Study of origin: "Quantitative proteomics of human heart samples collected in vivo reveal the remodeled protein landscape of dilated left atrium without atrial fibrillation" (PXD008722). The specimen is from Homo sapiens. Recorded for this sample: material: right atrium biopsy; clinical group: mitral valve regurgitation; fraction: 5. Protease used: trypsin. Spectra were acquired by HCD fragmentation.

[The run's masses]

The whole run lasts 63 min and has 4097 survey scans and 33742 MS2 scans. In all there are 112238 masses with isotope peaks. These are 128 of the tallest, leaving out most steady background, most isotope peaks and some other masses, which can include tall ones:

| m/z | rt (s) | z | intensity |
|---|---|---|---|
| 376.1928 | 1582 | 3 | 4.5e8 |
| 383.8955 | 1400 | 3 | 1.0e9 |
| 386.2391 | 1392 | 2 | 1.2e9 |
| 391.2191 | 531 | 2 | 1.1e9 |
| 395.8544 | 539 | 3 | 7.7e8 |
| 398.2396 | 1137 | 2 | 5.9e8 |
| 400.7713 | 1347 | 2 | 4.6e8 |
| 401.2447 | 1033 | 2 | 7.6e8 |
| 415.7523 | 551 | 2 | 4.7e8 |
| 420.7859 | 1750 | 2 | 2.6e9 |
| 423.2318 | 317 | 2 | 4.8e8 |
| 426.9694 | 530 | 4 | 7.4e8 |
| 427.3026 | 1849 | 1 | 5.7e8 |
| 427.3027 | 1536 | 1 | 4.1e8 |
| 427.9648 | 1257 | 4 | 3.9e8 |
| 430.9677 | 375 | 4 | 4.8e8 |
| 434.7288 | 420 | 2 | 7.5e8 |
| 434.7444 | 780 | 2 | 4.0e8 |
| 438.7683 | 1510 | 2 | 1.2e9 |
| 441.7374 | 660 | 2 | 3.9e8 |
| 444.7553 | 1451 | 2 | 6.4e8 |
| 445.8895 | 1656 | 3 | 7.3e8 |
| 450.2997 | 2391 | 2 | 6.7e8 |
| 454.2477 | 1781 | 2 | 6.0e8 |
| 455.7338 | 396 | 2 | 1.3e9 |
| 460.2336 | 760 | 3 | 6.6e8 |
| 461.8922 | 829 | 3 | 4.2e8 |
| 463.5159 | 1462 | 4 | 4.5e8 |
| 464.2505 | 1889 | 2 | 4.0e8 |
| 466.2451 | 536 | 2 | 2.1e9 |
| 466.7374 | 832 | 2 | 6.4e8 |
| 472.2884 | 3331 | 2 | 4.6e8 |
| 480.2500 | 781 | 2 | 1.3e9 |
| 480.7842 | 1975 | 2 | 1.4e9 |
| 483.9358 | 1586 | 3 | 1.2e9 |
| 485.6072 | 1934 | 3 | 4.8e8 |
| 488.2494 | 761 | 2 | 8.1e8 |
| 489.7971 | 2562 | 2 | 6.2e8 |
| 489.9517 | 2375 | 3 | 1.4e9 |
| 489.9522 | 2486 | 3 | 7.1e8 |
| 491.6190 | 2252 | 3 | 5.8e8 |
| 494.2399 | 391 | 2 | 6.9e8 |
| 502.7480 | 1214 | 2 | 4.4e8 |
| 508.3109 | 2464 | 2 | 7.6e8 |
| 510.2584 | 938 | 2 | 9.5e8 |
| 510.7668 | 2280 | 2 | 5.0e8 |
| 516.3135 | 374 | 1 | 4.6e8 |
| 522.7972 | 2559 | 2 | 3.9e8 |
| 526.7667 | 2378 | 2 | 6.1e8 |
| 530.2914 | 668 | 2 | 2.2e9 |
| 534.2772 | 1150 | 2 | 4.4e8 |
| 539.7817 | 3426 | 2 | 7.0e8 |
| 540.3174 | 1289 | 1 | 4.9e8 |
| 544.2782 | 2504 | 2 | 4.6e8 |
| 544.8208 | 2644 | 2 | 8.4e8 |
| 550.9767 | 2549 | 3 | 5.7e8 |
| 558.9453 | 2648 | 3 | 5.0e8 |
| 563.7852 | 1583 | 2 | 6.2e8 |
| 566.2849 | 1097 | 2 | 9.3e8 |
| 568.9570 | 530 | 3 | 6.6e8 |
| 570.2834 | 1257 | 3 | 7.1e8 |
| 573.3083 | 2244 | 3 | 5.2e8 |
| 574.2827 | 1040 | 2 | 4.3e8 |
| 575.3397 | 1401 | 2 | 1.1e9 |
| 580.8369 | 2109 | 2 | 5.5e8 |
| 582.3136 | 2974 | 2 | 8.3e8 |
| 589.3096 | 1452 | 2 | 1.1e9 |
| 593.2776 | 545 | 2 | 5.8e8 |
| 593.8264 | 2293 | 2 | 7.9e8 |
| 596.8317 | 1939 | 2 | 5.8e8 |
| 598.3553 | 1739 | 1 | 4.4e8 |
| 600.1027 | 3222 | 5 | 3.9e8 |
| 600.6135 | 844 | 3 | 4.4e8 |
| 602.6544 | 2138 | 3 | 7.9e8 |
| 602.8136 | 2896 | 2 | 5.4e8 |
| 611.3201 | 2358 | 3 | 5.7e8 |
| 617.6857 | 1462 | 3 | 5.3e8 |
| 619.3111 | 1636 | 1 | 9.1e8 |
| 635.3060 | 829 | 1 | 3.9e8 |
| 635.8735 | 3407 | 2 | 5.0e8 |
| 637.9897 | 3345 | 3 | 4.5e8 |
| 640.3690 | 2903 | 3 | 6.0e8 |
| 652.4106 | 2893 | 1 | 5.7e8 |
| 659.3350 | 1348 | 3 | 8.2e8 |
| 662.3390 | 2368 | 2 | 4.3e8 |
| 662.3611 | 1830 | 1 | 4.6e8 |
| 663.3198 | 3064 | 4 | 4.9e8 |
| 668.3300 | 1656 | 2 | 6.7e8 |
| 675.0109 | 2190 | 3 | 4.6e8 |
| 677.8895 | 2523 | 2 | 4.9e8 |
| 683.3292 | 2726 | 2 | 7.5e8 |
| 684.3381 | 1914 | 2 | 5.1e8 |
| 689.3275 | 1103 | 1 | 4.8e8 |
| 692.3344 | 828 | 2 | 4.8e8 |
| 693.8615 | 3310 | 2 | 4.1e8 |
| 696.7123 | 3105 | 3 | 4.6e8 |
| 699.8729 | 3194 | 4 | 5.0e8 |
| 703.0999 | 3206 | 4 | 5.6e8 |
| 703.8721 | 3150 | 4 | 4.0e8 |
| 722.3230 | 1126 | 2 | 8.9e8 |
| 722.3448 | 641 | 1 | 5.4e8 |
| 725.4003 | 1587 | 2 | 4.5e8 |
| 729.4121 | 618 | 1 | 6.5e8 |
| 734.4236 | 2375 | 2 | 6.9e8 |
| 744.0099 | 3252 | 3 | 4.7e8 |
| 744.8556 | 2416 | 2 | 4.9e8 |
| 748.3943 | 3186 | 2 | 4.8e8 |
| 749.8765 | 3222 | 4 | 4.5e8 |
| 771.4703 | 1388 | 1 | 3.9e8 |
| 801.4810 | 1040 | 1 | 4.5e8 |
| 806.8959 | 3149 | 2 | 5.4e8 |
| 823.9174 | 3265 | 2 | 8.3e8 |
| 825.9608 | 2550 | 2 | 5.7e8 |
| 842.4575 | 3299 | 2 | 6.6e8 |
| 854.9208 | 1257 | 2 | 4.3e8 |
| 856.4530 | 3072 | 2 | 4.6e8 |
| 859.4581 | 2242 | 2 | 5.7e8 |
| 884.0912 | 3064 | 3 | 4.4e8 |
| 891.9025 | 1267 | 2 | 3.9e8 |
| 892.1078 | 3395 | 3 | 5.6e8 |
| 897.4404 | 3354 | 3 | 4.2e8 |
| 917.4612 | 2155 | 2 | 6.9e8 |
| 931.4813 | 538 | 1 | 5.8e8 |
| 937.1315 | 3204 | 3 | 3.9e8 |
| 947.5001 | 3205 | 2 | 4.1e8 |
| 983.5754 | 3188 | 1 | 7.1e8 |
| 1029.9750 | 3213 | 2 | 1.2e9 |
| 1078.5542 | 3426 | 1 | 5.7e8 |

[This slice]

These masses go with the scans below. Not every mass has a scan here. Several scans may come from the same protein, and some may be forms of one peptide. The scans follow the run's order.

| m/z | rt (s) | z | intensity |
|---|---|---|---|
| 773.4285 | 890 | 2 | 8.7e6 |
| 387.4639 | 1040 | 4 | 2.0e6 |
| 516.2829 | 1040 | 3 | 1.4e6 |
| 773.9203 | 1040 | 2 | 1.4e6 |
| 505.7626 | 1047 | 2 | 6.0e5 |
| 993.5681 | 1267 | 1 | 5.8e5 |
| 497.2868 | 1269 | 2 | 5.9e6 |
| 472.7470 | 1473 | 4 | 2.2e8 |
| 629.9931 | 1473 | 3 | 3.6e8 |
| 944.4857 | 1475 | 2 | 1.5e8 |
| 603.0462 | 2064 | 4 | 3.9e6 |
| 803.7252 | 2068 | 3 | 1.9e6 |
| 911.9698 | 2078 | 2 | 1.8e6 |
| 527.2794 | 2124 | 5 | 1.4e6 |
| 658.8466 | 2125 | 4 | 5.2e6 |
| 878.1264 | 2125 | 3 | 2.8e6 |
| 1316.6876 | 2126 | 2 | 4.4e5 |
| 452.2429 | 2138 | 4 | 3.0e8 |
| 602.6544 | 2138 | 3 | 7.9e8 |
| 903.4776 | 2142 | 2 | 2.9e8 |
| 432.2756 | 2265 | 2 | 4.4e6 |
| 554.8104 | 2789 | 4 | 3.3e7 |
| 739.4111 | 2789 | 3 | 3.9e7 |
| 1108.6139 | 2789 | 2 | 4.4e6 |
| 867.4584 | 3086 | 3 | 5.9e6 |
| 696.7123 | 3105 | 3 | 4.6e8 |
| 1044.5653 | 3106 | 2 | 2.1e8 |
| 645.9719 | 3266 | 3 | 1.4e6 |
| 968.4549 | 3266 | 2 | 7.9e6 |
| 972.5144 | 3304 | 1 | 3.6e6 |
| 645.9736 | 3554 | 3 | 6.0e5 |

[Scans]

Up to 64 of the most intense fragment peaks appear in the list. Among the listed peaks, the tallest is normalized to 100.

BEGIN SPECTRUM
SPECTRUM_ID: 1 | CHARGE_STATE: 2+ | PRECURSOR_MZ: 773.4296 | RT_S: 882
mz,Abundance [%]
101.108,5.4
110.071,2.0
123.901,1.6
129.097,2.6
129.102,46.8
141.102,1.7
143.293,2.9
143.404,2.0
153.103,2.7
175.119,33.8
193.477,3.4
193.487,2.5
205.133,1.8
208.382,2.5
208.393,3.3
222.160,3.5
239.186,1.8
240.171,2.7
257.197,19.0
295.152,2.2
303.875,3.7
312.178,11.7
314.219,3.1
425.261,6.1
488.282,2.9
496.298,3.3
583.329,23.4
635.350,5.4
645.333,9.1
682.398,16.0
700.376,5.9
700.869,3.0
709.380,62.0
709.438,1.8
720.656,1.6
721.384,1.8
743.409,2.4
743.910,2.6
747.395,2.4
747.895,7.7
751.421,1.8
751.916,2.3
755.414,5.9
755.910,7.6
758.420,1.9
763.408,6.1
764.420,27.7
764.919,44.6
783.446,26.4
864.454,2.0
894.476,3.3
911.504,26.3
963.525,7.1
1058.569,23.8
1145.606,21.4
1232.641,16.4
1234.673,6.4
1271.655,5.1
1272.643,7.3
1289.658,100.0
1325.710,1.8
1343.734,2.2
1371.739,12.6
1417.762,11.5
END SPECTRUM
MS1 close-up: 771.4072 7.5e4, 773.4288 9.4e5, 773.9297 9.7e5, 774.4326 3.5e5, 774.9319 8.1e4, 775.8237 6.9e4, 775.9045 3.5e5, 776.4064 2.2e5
Top candidate: KKGSSFQTVSALHR
Conf.: secure, 99%
Fragment ions: a1 101.108, immonium H 110.071, y1 175.119, b2-H2O 239.186, b2-NH3 240.171, b2 257.197, y2-NH3 295.152, y2 312.178, b3 314.219, y3 425.261, b5 488.282, y4 496.298, y5 583.329, b6 635.350, y12++ 645.333, y6 682.398, y13-H2O++ 700.376, y13-NH3++ 700.869, y13++ 709.380, b7 763.408, precursor-H2O++ 764.420, precursor-NH3++ 764.919, y7 783.446, b8 864.454, y8-NH3 894.476, y8 911.504, b9 963.525, y9 1058.569, y10 1145.606, y11 1232.641, b12 1234.673, y12-H2O 1271.655, y12-NH3 1272.643, y12 1289.658, a13 1343.734, b13 1371.739, y13 1417.762

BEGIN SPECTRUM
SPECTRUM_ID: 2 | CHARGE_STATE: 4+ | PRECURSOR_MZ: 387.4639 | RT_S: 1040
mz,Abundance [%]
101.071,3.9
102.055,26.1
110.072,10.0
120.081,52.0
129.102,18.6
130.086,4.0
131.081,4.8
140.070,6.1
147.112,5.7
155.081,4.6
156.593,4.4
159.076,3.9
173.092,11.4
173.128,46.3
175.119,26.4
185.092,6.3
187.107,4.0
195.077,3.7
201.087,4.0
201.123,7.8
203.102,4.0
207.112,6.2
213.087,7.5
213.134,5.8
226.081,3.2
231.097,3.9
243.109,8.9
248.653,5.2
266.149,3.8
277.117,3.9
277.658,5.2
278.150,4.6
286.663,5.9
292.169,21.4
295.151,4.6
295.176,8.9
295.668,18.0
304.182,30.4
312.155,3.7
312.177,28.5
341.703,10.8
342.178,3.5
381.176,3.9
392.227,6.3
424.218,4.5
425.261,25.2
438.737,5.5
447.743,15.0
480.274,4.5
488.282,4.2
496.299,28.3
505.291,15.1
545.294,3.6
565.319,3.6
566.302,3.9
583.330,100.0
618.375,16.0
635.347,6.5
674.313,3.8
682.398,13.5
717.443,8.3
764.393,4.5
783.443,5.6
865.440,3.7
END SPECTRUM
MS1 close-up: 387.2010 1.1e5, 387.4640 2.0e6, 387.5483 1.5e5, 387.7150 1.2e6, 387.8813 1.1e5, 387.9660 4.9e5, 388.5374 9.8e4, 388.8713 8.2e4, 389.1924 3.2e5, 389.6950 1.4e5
Compared with scan 1, this peptide measures about 0.98 Da heavier. The peaks in common include scan 1's b6, y1, y2, y3, y4, y5, y6 and y7. Moved by the same mass: that scan's b7 to 764.393, b8 to 865.440.
Top candidate: KKGSSFQ[Deamidated]TVSALHR
Conf.: secure, 98%
Fragment ions: immonium H 110.072, immonium F 120.081, b2++ 129.102, internal SA-CO 131.081, y2++ 156.593, internal SA 159.076, internal TV-CO 173.128, y1 175.119, internal VS 187.107, internal TV 201.123, internal Q[Deamidated]T-CO 203.102, internal Q[Deamidated]T-H2O 213.087, y3++ 213.134, internal Q[Deamidated]T 231.097, y4++ 248.653, internal FQ[Deamidated] 277.117, y5++ 292.169, y2-NH3 295.151, y2 312.177, y6++ 341.703, y7++ 392.227, b8-H2O++ 424.218, y3 425.261, y8-H2O++ 447.743, b5 488.282, y4 496.299, y5-H2O 565.319, y5-NH3 566.302, y5 583.330, b6 635.347, y6 682.398, b7 764.393, y7 783.443, b8 865.440

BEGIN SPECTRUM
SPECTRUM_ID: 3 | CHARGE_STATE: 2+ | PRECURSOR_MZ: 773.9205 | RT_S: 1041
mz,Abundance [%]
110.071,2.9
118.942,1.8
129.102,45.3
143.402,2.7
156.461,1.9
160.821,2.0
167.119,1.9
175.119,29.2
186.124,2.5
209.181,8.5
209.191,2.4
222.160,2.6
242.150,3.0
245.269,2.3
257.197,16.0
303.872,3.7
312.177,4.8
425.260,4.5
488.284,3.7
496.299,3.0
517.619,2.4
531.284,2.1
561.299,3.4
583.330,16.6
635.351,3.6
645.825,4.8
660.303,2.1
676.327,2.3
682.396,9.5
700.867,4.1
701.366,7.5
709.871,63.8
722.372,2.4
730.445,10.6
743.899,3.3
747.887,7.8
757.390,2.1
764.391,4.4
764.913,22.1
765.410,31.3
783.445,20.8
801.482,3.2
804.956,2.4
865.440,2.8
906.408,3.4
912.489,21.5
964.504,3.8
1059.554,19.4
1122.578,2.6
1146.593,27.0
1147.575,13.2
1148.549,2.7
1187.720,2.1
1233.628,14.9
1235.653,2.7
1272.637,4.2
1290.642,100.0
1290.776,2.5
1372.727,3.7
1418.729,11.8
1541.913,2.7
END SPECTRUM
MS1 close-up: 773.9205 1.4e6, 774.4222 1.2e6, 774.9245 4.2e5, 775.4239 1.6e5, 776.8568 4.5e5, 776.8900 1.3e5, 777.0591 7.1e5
The same neutral mass as scan 2, in a different charge state and at about the same time. Recurring here: scan 2's b8, y1, y2, y3, y4, y5, y6 and y7.
Top candidate: KKGSSFQ[Deamidated]TVSALHR
Conf.: secure, 99%
Fragment ions: immonium H 110.071, y1 175.119, internal KG 186.124, b2 257.197, y2 312.177, y3 425.260, b5 488.284, y4 496.299, y5 583.330, b6 635.351, y12++ 645.825, y6 682.396, y13-H2O++ 700.867, y13-NH3++ 701.366, y13++ 709.871, b7 764.391, precursor-H2O++ 764.913, precursor-NH3++ 765.410, y7 783.445, b8 865.440, y8 912.489, b9 964.504, y9 1059.554, b11 1122.578, y10 1146.593, y11 1233.628, b12 1235.653, y12-H2O 1272.637, y12 1290.642, b13 1372.727, y13 1418.729

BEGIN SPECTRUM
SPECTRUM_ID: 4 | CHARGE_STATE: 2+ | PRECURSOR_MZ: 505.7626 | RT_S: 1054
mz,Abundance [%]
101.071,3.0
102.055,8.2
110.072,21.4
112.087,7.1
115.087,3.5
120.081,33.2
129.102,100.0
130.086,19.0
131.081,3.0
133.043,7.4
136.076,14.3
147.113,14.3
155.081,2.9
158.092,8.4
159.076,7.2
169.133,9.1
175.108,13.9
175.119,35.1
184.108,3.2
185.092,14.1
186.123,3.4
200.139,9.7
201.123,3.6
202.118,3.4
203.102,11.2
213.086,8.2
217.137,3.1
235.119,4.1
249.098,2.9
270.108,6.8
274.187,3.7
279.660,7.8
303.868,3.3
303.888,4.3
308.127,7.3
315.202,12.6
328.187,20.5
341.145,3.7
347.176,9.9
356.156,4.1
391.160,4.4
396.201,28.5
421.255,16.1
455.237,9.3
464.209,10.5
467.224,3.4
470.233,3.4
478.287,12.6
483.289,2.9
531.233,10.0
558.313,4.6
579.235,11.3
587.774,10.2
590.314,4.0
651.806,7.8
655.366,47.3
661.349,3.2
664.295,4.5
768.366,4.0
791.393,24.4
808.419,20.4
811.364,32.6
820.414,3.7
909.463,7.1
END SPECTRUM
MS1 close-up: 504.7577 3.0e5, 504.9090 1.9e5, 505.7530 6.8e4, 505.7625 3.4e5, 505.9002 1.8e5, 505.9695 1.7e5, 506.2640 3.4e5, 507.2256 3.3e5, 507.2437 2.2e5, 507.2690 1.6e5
Top candidate: TTH[Oxidation]PHFVR
Conf.: probable, 90%
Fragment ions: immonium H 110.072, immonium R-NH3 112.087, immonium F 120.081, y1-NH3 158.092, a2 175.108, y1 175.119, b2-H2O 185.092, b2 203.102, internal PH 235.119, y2 274.187, y4++ 279.660, y5++ 328.187, b3 356.156, y6-NH3++ 396.201, y3 421.255, y7++ 455.237, y4 558.313, y5 655.366, y6-NH3 791.393, y6 808.419, y7 909.463

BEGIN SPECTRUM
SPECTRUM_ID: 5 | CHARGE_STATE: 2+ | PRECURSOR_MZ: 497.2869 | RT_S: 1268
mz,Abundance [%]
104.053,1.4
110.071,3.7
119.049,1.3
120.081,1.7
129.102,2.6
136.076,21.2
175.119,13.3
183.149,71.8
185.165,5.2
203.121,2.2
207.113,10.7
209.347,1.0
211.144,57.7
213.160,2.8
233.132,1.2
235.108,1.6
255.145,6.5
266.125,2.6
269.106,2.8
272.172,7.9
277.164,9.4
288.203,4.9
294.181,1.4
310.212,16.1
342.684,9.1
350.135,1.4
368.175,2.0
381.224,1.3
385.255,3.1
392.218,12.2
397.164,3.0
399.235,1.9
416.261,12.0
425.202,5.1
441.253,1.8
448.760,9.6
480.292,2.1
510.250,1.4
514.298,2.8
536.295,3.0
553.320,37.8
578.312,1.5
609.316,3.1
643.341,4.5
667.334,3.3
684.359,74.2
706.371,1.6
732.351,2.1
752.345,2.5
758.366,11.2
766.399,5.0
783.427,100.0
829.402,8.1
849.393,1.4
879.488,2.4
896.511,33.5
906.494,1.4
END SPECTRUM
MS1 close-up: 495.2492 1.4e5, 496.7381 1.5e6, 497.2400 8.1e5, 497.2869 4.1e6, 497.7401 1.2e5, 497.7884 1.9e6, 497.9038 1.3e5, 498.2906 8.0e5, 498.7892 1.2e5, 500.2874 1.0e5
Top candidate: PLVMHQLR
Conf.: secure, 99%
Fragment ions: immonium M 104.053, immonium H 110.071, y1 175.119, a2 183.149, internal LV-CO 185.165, b2 211.144, internal LV 213.160, internal HQ 266.125, internal MH 269.106, y4++ 277.164, y2 288.203, b3 310.212, y5++ 342.684, internal VMH 368.175, y6++ 392.218, internal MHQ 397.164, y3-NH3 399.235, y3 416.261, b4 441.253, y7++ 448.760, internal MHQL 510.250, y4-NH3 536.295, y4 553.320, b5 578.312, y5-NH3 667.334, y5 684.359, b6 706.371, y6-NH3 766.399, y6 783.427, y7-NH3 879.488, y7 896.511

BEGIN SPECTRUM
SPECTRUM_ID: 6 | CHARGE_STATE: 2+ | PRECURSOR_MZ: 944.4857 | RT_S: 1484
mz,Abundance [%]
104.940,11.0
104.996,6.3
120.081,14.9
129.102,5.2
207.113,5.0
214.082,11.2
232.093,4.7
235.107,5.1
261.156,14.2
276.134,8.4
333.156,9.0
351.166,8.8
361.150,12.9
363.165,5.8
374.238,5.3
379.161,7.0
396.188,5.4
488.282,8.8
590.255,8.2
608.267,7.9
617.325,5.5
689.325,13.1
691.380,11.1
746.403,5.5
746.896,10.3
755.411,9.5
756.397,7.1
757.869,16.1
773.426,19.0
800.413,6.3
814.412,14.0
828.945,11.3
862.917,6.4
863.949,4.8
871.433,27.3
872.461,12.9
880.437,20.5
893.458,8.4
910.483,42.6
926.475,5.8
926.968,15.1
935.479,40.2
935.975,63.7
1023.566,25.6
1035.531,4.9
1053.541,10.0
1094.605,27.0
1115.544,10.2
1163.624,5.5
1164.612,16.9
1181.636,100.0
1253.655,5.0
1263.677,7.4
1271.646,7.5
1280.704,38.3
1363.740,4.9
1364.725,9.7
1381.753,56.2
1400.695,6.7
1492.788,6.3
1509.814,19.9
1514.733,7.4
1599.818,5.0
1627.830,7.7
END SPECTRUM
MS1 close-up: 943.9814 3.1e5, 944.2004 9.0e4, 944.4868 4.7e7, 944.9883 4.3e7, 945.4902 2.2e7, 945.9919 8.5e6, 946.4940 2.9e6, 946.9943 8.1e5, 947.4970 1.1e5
Top candidate: GSSFQTVSALHRENLNK
Conf.: secure, 99%
Fragment ions: immonium F 120.081, y1-H2O 129.102, internal SF-CO 207.113, b3-H2O 214.082, b3 232.093, internal SF 235.107, y2 261.156, internal FQ 276.134, a4 351.166, b4-H2O 361.150, internal SFQ 363.165, y3 374.238, b4 379.161, y4 488.282, b6-H2O 590.255, b6 608.267, y5 617.325, b7-H2O 689.325, y12++ 691.380, y13-H2O++ 746.403, y13-NH3++ 746.896, y13++ 755.411, y6-NH3 756.397, b14++ 757.869, y6 773.426, b15++ 814.412, y14++ 828.945, b16-NH3++ 862.917, y15-NH3++ 863.949, b16++ 871.433, y15++ 872.461, y7-NH3 893.458, y7 910.483, precursor-H2O++ 935.479, precursor-NH3++ 935.975, y8 1023.566, y9 1094.605, b11 1115.544, y10-H2O 1163.624, y10-NH3 1164.612, y10 1181.636, y11-NH3 1263.677, b12 1271.646, y11 1280.704, y12-H2O 1363.740, y12-NH3 1364.725, y12 1381.753, b13 1400.695, y13-NH3 1492.788, y13 1509.814, b14 1514.733, a15 1599.818, b15 1627.830

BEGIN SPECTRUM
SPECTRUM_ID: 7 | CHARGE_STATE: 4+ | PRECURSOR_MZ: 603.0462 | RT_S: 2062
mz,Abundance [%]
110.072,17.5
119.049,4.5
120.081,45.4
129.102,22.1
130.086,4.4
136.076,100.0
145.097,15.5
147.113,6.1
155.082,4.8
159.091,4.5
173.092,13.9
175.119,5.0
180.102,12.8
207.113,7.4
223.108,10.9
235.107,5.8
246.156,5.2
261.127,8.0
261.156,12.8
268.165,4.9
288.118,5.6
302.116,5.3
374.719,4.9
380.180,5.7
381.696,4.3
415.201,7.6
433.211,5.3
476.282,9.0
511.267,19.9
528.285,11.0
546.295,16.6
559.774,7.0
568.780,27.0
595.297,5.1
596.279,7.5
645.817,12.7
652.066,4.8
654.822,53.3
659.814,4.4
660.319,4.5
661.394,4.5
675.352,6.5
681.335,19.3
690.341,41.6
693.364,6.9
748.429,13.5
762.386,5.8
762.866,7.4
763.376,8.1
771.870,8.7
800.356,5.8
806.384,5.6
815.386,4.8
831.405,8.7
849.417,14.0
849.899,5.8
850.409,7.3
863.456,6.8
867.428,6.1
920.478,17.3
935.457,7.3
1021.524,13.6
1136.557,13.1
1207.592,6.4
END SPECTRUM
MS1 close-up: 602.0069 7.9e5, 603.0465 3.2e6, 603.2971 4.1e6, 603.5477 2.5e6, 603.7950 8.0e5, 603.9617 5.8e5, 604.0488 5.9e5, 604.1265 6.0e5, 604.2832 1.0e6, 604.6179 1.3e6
Top candidate: LM[Oxidation]ATLFSSYATADTGDSGKSKGGK
Conf.: secure, 99%
Fragment ions: immonium F 120.081, y1-H2O 129.102, y1-NH3 130.086, immonium Y 136.076, internal AT-CO 145.097, y1 147.113, internal AT-H2O 155.082, internal AT 173.092, internal FS-CO 207.113, internal FS 235.107, b2 261.127, y3 261.156, b3-CH4SO 268.165, internal TAD 288.118, y8++ 374.719, b4-H2O 415.201, b4 433.211, y5 476.282, y11++ 511.267, b5-H2O 528.285, b5 546.295, y12-H2O++ 559.774, y12++ 568.780, y13-H2O++ 595.297, y14-H2O++ 645.817, y14++ 654.822, y7 661.394, b6-H2O 675.352, y15-H2O++ 681.335, y15++ 690.341, b6 693.364, y8 748.429, b7-H2O 762.386, y16-H2O++ 762.866, y16++ 771.870, y17-H2O++ 806.384, y17++ 815.386, b8-H2O 849.417, y18-H2O++ 849.899, y9 863.456, b8 867.428, y10 920.478, y11 1021.524, y12 1136.557, y13 1207.592

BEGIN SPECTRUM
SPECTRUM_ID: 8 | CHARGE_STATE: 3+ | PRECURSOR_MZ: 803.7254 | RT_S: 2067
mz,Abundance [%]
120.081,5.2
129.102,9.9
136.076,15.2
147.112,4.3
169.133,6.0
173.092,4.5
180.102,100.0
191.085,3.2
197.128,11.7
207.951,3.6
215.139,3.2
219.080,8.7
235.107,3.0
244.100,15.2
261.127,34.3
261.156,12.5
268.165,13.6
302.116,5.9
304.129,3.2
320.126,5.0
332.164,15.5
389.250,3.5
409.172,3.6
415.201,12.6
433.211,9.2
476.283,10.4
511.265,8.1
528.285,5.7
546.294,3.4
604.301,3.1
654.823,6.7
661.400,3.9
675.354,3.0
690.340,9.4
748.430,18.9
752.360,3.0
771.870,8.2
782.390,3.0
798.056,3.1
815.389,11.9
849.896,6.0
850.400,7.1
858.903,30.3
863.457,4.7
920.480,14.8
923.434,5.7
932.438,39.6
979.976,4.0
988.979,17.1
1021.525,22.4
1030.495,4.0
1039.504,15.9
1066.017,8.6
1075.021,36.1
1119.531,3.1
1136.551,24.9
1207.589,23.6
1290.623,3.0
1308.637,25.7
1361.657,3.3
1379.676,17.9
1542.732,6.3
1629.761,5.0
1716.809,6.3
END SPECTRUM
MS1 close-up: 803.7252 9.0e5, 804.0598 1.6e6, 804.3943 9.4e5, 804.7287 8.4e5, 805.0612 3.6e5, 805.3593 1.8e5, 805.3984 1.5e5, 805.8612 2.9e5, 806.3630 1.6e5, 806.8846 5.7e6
The same neutral mass as scan 7, at another charge and at about the same time. Shared peaks include that scan's y11, y11++, y12, y13, y14++, y15++, y16++ and y17++.
Top candidate: LM[Oxidation]ATLFSSYATADTGDSGKSKGGK
Conf.: secure, 99%
Fragment ions: immonium F 120.081, y1-H2O 129.102, immonium Y 136.076, y1 147.112, internal AT 173.092, internal M[Oxidation]A-CO 191.085, b2-CH4SO 197.128, internal TL 215.139, internal M[Oxidation]A 219.080, internal FS 235.107, b2 261.127, y3 261.156, b3-CH4SO 268.165, internal M[Oxidation]AT-H2O 302.116, internal M[Oxidation]AT 320.126, b3 332.164, y4 389.250, internal SSYA 409.172, b4-H2O 415.201, b4 433.211, y5 476.283, y11++ 511.265, b5-H2O 528.285, b5 546.294, y13++ 604.301, y14++ 654.823, y7 661.400, b6-H2O 675.354, y15++ 690.340, y8 748.430, y16++ 771.870, precursor-CH4SO+++ 782.390, precursor-NH3+++ 798.056, y17++ 815.389, y18-H2O++ 849.896, y18-H2O++ isotope 850.400, y18++ 858.903, y9 863.457, y10 920.480, y19-H2O++ 923.434, y19++ 932.438, y20-H2O++ 979.976, y20++ 988.979, y11 1021.525, b9 1030.495, y21++ 1039.504, y12-NH3 1119.531, y12 1136.551, y13 1207.589, y14-H2O 1290.623, y14 1308.637, y15-H2O 1361.657, y15 1379.676, y16 1542.732, y17 1629.761, y18 1716.809

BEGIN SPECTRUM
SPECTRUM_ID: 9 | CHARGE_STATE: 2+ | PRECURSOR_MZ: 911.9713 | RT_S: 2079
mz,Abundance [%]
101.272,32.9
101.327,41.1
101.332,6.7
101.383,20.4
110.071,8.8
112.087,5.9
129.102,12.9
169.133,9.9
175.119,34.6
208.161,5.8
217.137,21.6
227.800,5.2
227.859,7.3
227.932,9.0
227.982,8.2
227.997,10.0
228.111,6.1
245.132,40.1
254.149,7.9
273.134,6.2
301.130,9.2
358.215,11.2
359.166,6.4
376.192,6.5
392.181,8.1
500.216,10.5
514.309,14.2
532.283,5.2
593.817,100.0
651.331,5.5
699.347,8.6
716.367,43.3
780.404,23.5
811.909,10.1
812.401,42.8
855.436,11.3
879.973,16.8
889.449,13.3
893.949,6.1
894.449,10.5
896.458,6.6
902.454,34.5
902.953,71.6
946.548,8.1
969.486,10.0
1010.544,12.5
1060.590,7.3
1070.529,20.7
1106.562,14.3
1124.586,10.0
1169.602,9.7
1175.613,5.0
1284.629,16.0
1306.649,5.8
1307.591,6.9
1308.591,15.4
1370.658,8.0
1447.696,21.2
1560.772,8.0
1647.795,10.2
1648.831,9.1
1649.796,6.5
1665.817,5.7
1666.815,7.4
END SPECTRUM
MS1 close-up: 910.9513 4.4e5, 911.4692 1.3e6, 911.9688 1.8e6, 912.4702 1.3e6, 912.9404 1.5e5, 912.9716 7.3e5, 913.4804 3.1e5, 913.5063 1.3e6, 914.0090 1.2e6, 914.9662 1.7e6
Top candidate: LMIYEVSNRPSGVSNR picked at isotope +1
Conf.: probable, 90%
Fragment ions: immonium R-NH3 112.087, y1 175.119, a2 217.137, b2 245.132, b3 358.215, y3-NH3 359.166, y3 376.192, internal YEV 392.181, y5 532.283, y12++ 651.331, y7-NH3 699.347, y7 716.367, y14-H2O++ 780.404, y8-NH3 855.436, precursor-H2O++ 902.454, precursor-NH3++ 902.953, y9-NH3 969.486, b9 1106.562, y12-NH3 1284.629, y13-NH3 1447.696, y14-NH3 1560.772

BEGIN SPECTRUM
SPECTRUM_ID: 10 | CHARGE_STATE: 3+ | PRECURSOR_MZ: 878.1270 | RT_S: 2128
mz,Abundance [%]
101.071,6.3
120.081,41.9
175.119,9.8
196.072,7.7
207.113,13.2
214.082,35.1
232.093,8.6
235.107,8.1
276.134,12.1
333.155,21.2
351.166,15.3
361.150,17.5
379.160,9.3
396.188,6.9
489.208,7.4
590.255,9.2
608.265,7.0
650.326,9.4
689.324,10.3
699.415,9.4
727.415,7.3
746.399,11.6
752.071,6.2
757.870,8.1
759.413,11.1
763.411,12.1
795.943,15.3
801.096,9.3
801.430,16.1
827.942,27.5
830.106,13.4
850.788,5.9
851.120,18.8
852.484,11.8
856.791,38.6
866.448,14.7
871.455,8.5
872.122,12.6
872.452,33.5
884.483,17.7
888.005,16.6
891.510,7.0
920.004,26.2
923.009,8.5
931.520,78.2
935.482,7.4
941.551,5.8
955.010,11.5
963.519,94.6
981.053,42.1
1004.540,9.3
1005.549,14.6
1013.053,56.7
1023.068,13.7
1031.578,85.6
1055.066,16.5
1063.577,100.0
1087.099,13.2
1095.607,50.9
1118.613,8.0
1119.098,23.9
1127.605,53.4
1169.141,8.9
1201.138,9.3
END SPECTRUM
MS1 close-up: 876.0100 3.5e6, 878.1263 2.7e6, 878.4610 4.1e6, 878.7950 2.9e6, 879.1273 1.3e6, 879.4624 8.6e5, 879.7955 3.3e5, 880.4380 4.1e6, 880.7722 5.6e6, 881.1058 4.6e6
Compared with scan 6, the neutral mass is about 744.40 Da heavier. Recurring here: scan 6's b3, b4, b6 and b14++. Shifted by that mass, divided by the ion's charge: scan 6's y2 to 1005.549 (y8 here), y12++ to 1063.577 (y18++ here), y13++ to 1127.605 (y19++ here), y14++ to 1201.138 (y20++ here).
Top candidate: GSSFQTVSALHRENLNKLM[Oxidation]TNLR
Conf.: secure, 99%
Fragment ions: immonium Q 101.071, immonium F 120.081, y1 175.119, internal SF-CO 207.113, b3-H2O 214.082, b3 232.093, internal SF 235.107, internal FQ 276.134, a4 351.166, b4-H2O 361.150, b4 379.160, b5-H2O 489.208, b6-H2O 590.255, b6 608.265, y5 650.326, b7-H2O 689.324, y6-CH4SO 699.415, y12-CH4SO++ 727.415, b14++ 757.870, y12++ 759.413, y6 763.411, y13-CH4SO++ 795.943, y20+++ 801.096, y20+++ isotope 801.430, y13++ 827.942, y21+++ 830.106, y14-CH4SO++ 852.484, precursor-CH4SO+++ 856.791, precursor-H2O+++ 872.122, precursor-NH3+++ 872.452, y14++ 884.483, y15-CH4SO++ 888.005, y7 891.510, y15++ 920.004, y16-CH4SO++ 931.520, b17++ 935.482, y8-CH4SO 941.551, y16-NH3++ 955.010, y16++ 963.519, y17-CH4SO++ 981.053, y17-NH3++ 1004.540, y8 1005.549, y17++ 1013.053, y18-CH4SO++ 1031.578, y18-NH3++ 1055.066, y18++ 1063.577, y19-CH4SO++ 1095.607, y19-NH3++ 1119.098, y19++ 1127.605, y20-CH4SO++ 1169.141, y20++ 1201.138

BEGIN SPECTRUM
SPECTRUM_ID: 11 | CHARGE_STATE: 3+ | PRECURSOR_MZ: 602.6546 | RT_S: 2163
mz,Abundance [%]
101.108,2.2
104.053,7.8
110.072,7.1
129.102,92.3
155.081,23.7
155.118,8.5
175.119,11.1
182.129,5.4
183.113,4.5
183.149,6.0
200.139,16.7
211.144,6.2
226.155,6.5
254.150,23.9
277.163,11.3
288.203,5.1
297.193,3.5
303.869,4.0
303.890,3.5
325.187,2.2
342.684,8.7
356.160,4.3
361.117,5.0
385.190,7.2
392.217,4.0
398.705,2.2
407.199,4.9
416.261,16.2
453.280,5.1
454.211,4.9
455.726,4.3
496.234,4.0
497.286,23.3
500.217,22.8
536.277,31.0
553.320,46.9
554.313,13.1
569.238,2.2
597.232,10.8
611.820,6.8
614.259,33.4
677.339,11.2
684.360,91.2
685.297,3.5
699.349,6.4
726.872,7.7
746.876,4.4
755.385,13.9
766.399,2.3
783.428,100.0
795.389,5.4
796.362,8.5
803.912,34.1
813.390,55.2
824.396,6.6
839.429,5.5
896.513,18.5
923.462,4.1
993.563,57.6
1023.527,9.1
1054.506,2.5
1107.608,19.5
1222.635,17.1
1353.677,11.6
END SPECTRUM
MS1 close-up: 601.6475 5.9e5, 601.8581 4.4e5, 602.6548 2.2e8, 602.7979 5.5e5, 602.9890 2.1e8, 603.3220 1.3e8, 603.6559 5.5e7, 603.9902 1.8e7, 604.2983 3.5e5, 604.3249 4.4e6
Relative to scan 5, the neutral mass is about 812.38 Da heavier. The peaks in common include scan 5's y3, y4, y4++, y5, y5++, y6, y6++ and y7. Moved by the same mass: that scan's b2 to 1023.527 (b10 here).
Top candidate: KAPGVMDNPLVMHQLR
Conf.: secure, 99%
Fragment ions: a1 101.108, immonium M 104.053, immonium H 110.072, internal PG 155.081, y1 175.119, b2-H2O 182.129, b2-NH3 183.113, internal PL-CO 183.149, b2 200.139, internal PL 211.144, internal PGV 254.150, y4++ 277.163, y2 288.203, b3 297.193, internal NPL 325.187, y5++ 342.684, internal MDN 361.117, internal PGVM 385.190, y6++ 392.217, b8++ 407.199, y3 416.261, b5 453.280, b9++ 455.726, internal VMHQ 496.234, y8++ 497.286, internal PGVMD 500.217, y14+++ 536.277, y4 553.320, y9++ 554.313, y10++ 611.820, internal PGVMDN 614.259, y11++ 677.339, y5 684.360, b7 699.349, y12++ 726.872, y13-NH3++ 746.876, y13++ 755.385, y6-NH3 766.399, y6 783.428, b8-NH3 796.362, y14++ 803.912, b8 813.390, y15++ 839.429, y7 896.513, y8 993.563, b10 1023.527, y9 1107.608, y10 1222.635, y11 1353.677

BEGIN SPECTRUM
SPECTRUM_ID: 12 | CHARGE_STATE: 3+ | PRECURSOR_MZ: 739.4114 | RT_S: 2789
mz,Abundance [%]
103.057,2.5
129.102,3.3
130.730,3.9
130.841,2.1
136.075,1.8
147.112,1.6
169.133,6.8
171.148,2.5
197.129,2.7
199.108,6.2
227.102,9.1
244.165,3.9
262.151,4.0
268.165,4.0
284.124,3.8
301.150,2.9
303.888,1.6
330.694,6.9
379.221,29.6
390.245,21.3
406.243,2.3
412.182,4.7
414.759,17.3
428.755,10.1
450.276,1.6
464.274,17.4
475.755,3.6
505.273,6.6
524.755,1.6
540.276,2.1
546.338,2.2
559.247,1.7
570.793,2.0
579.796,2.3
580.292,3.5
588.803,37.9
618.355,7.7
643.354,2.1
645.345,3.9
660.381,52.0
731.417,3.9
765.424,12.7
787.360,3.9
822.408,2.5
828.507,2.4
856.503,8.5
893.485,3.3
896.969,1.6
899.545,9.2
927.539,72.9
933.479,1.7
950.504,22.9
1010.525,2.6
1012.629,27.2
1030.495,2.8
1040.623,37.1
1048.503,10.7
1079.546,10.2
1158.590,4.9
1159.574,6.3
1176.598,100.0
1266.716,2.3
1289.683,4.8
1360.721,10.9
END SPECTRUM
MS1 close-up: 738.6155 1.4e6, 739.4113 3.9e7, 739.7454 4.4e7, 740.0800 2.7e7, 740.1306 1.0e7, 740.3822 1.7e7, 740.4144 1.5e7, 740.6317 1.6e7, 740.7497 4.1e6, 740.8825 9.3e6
Top candidate: YRILNPVAIPEGQFIDSRK
Conf.: secure, 99%
Fragment ions: y1-H2O 129.102, immonium Y 136.075, y1 147.112, internal PV-CO 169.133, internal PV 197.129, internal PE-CO 199.108, internal PE 227.102, internal PVA 268.165, internal PEG 284.124, b5++ 330.694, b6++ 379.221, y3 390.245, internal PEGQ 412.182, b7++ 428.755, b8++ 464.274, y8++ 475.755, y4 505.273, y9++ 540.276, b4 546.338, internal PEGQF 559.247, y10-H2O++ 579.796, y10-NH3++ 580.292, y10++ 588.803, y5 618.355, b5-NH3 643.354, y11++ 645.345, b5 660.381, y6 765.424, a7 828.507, b7 856.503, y7 893.485, a8 899.545, b8 927.539, y8-NH3 933.479, y8 950.504, a9 1012.629, b9 1040.623, y9 1079.546, y10-H2O 1158.590, y10-NH3 1159.574, y10 1176.598, b11 1266.716, y11 1289.683, y12 1360.721

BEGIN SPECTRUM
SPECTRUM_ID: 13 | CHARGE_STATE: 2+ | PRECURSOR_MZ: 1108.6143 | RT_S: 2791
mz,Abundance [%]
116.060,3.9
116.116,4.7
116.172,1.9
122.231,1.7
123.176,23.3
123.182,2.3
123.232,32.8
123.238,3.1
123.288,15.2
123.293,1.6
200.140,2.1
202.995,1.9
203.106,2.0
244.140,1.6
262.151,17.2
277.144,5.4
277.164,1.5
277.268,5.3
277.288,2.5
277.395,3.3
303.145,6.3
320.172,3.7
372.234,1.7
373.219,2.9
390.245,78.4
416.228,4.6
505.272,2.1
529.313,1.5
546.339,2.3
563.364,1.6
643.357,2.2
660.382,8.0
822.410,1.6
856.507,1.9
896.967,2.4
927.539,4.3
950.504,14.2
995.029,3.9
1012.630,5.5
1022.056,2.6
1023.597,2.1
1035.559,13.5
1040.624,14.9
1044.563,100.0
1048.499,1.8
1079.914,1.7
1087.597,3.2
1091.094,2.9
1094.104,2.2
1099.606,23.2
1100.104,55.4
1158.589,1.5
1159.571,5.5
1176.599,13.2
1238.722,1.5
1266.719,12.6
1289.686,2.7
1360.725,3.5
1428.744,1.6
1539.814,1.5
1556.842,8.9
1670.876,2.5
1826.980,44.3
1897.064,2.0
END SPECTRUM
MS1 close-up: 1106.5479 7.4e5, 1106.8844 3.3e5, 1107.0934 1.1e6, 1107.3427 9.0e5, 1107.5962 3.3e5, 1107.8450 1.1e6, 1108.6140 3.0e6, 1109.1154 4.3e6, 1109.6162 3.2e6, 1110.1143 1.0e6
Same neutral mass as scan 12, in a different charge state and at about the same time. Recurring here: scan 12's b9, b11, y3, y4, y8, y10, y11 and y12.
Top candidate: YRILNPVAIPEGQFIDSRK
Conf.: secure, 99%
Fragment ions: internal SR 244.140, b2-NH3 303.145, b2 320.172, y3-H2O 372.234, y3-NH3 373.219, y3 390.245, b3-NH3 416.228, y4 505.272, b4-NH3 529.313, b4 546.339, b5-NH3 643.357, b5 660.382, b7 856.507, b8 927.539, y8 950.504, a9 1012.630, b9-NH3 1023.597, b18++ 1035.559, b9 1040.624, precursor-H2O++ 1099.606, precursor-NH3++ 1100.104, y10-H2O 1158.589, y10-NH3 1159.571, y10 1176.599, a11 1238.722, b11 1266.719, y11 1289.686, y12 1360.725, y14-NH3 1539.814, y14 1556.842, y15 1670.876, b16 1826.980, y17 1897.064

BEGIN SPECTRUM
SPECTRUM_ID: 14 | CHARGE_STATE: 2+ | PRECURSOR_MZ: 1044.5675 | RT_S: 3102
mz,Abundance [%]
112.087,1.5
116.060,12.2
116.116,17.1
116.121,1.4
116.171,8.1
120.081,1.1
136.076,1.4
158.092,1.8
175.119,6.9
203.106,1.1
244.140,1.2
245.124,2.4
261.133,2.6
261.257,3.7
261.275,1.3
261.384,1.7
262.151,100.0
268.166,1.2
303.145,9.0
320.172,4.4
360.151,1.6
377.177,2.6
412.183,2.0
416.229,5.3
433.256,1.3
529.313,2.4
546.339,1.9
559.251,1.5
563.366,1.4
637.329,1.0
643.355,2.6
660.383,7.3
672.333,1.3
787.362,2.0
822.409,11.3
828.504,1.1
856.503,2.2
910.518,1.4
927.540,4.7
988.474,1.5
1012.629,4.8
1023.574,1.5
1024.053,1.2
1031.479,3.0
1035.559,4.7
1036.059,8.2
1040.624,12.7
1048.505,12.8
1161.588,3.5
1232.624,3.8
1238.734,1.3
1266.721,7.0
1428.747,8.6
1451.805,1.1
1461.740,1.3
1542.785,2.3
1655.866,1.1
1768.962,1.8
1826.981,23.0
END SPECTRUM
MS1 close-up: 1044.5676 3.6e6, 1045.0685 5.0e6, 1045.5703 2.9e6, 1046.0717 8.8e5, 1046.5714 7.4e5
Relative to scan 12, this peptide measures about 128.09 Da lighter. Recurring here: that scan's b4, b5, b7, b8, b9 and b11. Moved by the same mass: that scan's y3 to 262.151 (y2 here), y4 to 377.177 (y3 here), y6 to 637.329 (y5 here), y8 to 822.409 (y7 here), y10 to 1048.505 (y9 here).
Top candidate: YRILNPVAIPEGQFIDSR
Conf.: secure, 99%
Fragment ions: immonium R-NH3 112.087, immonium F 120.081, immonium Y 136.076, y1-NH3 158.092, y1 175.119, y2-H2O 244.140, y2-NH3 245.124, y2 262.151, internal PVA 268.166, b2-NH3 303.145, b2 320.172, y3-NH3 360.151, y3 377.177, internal PEGQ 412.183, b3-NH3 416.229, b3 433.256, b4-NH3 529.313, b4 546.339, internal PEGQF 559.251, y5 637.329, b5-NH3 643.355, b5 660.383, internal PEGQFI 672.333, y7 822.409, a7 828.504, b7 856.503, b8-NH3 910.518, b8 927.540, a9 1012.629, y9-NH3 1031.479, precursor-H2O++ 1035.559, precursor-NH3++ 1036.059, b9 1040.624, y9 1048.505, y10 1161.588, y11 1232.624, b11 1266.721, y13 1428.747, b13 1451.805, y14 1542.785, y15 1655.866, y16 1768.962, b16 1826.981

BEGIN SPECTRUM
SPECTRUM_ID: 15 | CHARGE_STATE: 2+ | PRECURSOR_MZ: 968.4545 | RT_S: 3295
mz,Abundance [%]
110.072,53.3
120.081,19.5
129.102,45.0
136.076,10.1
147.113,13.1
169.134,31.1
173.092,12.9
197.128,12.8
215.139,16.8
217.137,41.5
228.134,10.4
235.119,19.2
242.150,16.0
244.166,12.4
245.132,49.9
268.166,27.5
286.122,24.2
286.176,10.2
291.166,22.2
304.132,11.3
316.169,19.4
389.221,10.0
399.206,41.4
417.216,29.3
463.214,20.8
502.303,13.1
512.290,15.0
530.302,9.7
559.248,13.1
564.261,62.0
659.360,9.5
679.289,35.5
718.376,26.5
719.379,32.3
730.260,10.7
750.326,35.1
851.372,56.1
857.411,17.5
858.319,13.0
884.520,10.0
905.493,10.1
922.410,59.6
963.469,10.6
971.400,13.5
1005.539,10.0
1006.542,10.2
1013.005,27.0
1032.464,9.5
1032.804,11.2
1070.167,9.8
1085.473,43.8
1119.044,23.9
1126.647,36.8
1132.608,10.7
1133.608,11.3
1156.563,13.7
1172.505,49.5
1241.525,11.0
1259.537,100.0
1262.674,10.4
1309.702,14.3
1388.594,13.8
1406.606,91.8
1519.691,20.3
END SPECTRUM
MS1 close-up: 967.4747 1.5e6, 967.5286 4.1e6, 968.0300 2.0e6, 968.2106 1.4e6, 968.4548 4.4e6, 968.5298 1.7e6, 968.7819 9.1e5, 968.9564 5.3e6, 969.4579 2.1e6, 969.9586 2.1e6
Top candidate: LMATLFSSYATADTGDSGK
Conf.: secure, 99%
Fragment ions: immonium F 120.081, y1-H2O 129.102, immonium Y 136.076, y1 147.113, internal AT 173.092, internal TL-H2O 197.128, internal TL 215.139, a2 217.137, b2 245.132, internal ATL-H2O 268.166, internal MAT-H2O 286.122, internal ATL 286.176, y3 291.166, internal MAT 304.132, b3 316.169, a4 389.221, b4-H2O 399.206, b4 417.216, y5 463.214, a5 502.303, b5-H2O 512.290, b5 530.302, y6 564.261, b6-H2O 659.360, y7 679.289, y8 750.326, y9 851.372, y10 922.410, y11 1085.473, y12 1172.505, y13-H2O 1241.525, y13 1259.537, y14-H2O 1388.594, y14 1406.606, y15 1519.691

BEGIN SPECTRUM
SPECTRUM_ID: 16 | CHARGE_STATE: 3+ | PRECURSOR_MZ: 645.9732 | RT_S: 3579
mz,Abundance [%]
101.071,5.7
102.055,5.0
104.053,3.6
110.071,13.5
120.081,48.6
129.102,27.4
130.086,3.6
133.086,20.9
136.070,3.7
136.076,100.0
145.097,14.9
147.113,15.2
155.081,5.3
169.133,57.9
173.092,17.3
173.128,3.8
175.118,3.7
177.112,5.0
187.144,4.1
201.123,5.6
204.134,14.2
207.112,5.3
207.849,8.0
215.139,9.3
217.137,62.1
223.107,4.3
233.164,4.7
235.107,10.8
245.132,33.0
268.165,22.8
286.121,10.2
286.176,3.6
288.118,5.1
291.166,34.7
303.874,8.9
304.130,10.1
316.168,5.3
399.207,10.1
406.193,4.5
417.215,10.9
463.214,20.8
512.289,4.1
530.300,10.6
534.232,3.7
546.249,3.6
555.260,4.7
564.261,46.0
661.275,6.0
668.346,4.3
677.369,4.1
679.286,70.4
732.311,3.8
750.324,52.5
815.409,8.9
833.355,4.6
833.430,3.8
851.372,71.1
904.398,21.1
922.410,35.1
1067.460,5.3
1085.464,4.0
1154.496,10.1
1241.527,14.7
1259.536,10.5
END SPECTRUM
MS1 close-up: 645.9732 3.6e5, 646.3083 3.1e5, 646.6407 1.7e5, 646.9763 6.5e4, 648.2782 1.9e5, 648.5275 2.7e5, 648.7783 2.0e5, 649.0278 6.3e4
The same neutral mass as scan 15, in a different charge state, but 5 min later. The peaks in common include scan 15's y5, y6, y7, y8, y9, y10, y11 and y13.
Top candidate: LMATLFSSYATADTGDSGK
Conf.: secure, 99%
Fragment ions: immonium M 104.053, immonium F 120.081, y1-H2O 129.102, y1-NH3 130.086, immonium Y 136.076, internal AT-CO 145.097, y1 147.113, internal AT-H2O 155.081, internal AT 173.092, internal TL-CO 187.144, y2 204.134, internal FS-CO 207.112, internal TL 215.139, a2 217.137, y5-H2O++ 223.107, internal FS 235.107, b2 245.132, internal ATL-H2O 268.165, internal MAT-H2O 286.121, internal ATL 286.176, internal TAD 288.118, y3 291.166, internal MAT 304.130, b3 316.168, b4-H2O 399.207, y4 406.193, b4 417.215, y5 463.214, b5-H2O 512.289, b5 530.300, y11-H2O++ 534.232, y6-H2O 546.249, y6 564.261, y7-H2O 661.275, b6 677.369, y7 679.286, y8-H2O 732.311, y8 750.324, y9-H2O 833.355, y9 851.372, y10-H2O 904.398, y10 922.410, y11-H2O 1067.460, y11 1085.464, y12-H2O 1154.496, y13-H2O 1241.527, y13 1259.536

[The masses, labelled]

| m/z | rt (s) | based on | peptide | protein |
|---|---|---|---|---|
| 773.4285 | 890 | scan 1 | KKGSSFQTVSALHR | MYH6 (or a close relative) |
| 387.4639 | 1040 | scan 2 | KKGSSFQ[Deamidated]TVSALHR | MYH6 (or a close relative) |
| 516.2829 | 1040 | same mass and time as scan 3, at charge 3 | KKGSSFQ[Deamidated]TVSALHR | MYH6 (or a close relative) |
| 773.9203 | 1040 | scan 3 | KKGSSFQ[Deamidated]TVSALHR | MYH6 (or a close relative) |
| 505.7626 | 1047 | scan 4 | TTH[Oxidation]PHFVR | MYH6 (or a close relative) |
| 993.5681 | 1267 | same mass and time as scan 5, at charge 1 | PLVMHQLR | MYH6 (or a close relative) |
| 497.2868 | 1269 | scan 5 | PLVMHQLR | MYH6 (or a close relative) |
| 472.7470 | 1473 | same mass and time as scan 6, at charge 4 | GSSFQTVSALHRENLNK | MYH6 (or a close relative) |
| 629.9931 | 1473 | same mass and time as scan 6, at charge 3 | GSSFQTVSALHRENLNK | MYH6 (or a close relative) |
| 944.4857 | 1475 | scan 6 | GSSFQTVSALHRENLNK | MYH6 (or a close relative) |
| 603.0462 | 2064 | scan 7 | LM[Oxidation]ATLFSSYATADTGDSGKSKGGK | MYH6 |
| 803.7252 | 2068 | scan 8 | LM[Oxidation]ATLFSSYATADTGDSGKSKGGK | MYH6 |
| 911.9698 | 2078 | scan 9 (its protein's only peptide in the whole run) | LMIYEVSNRPSGVSNR picked at isotope +1 | IGLV2-14 (rests on one peptide) |
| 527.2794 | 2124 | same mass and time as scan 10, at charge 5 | GSSFQTVSALHRENLNKLM[Oxidation]TNLR | MYH6 (or a close relative) |
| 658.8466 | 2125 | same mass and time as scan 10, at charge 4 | GSSFQTVSALHRENLNKLM[Oxidation]TNLR | MYH6 (or a close relative) |
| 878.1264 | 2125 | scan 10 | GSSFQTVSALHRENLNKLM[Oxidation]TNLR | MYH6 (or a close relative) |
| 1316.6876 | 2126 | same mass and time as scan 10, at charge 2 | GSSFQTVSALHRENLNKLM[Oxidation]TNLR | MYH6 (or a close relative) |
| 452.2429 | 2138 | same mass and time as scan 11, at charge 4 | KAPGVMDNPLVMHQLR | MYH6 |
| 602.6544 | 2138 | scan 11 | KAPGVMDNPLVMHQLR | MYH6 |
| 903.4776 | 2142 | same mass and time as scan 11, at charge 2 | KAPGVMDNPLVMHQLR | MYH6 |
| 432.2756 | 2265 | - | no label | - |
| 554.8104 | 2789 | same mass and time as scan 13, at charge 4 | YRILNPVAIPEGQFIDSRK | MYH6 |
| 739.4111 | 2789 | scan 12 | YRILNPVAIPEGQFIDSRK | MYH6 |
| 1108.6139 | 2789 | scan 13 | YRILNPVAIPEGQFIDSRK | MYH6 |
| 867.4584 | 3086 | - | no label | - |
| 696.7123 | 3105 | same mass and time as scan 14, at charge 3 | YRILNPVAIPEGQFIDSR | MYH6 |
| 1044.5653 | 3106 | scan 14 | YRILNPVAIPEGQFIDSR | MYH6 |
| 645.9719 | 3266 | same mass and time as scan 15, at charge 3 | LMATLFSSYATADTGDSGK | MYH6 |
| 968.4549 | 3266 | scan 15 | LMATLFSSYATADTGDSGK | MYH6 |
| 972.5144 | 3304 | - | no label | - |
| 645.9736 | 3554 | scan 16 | LMATLFSSYATADTGDSGK | MYH6 |

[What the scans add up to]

- Scans 1, 2, 3, 4, 5, 6, 7, 8, 10, 11, 12, 13, 14, 15 and 16: 10 peptides of Myosin-6 (MYH6, P13533). These scans cover residues 617-673, 681-696 and 724-742 of its 1939 residues. 5 of the peptides could also come from a close relative.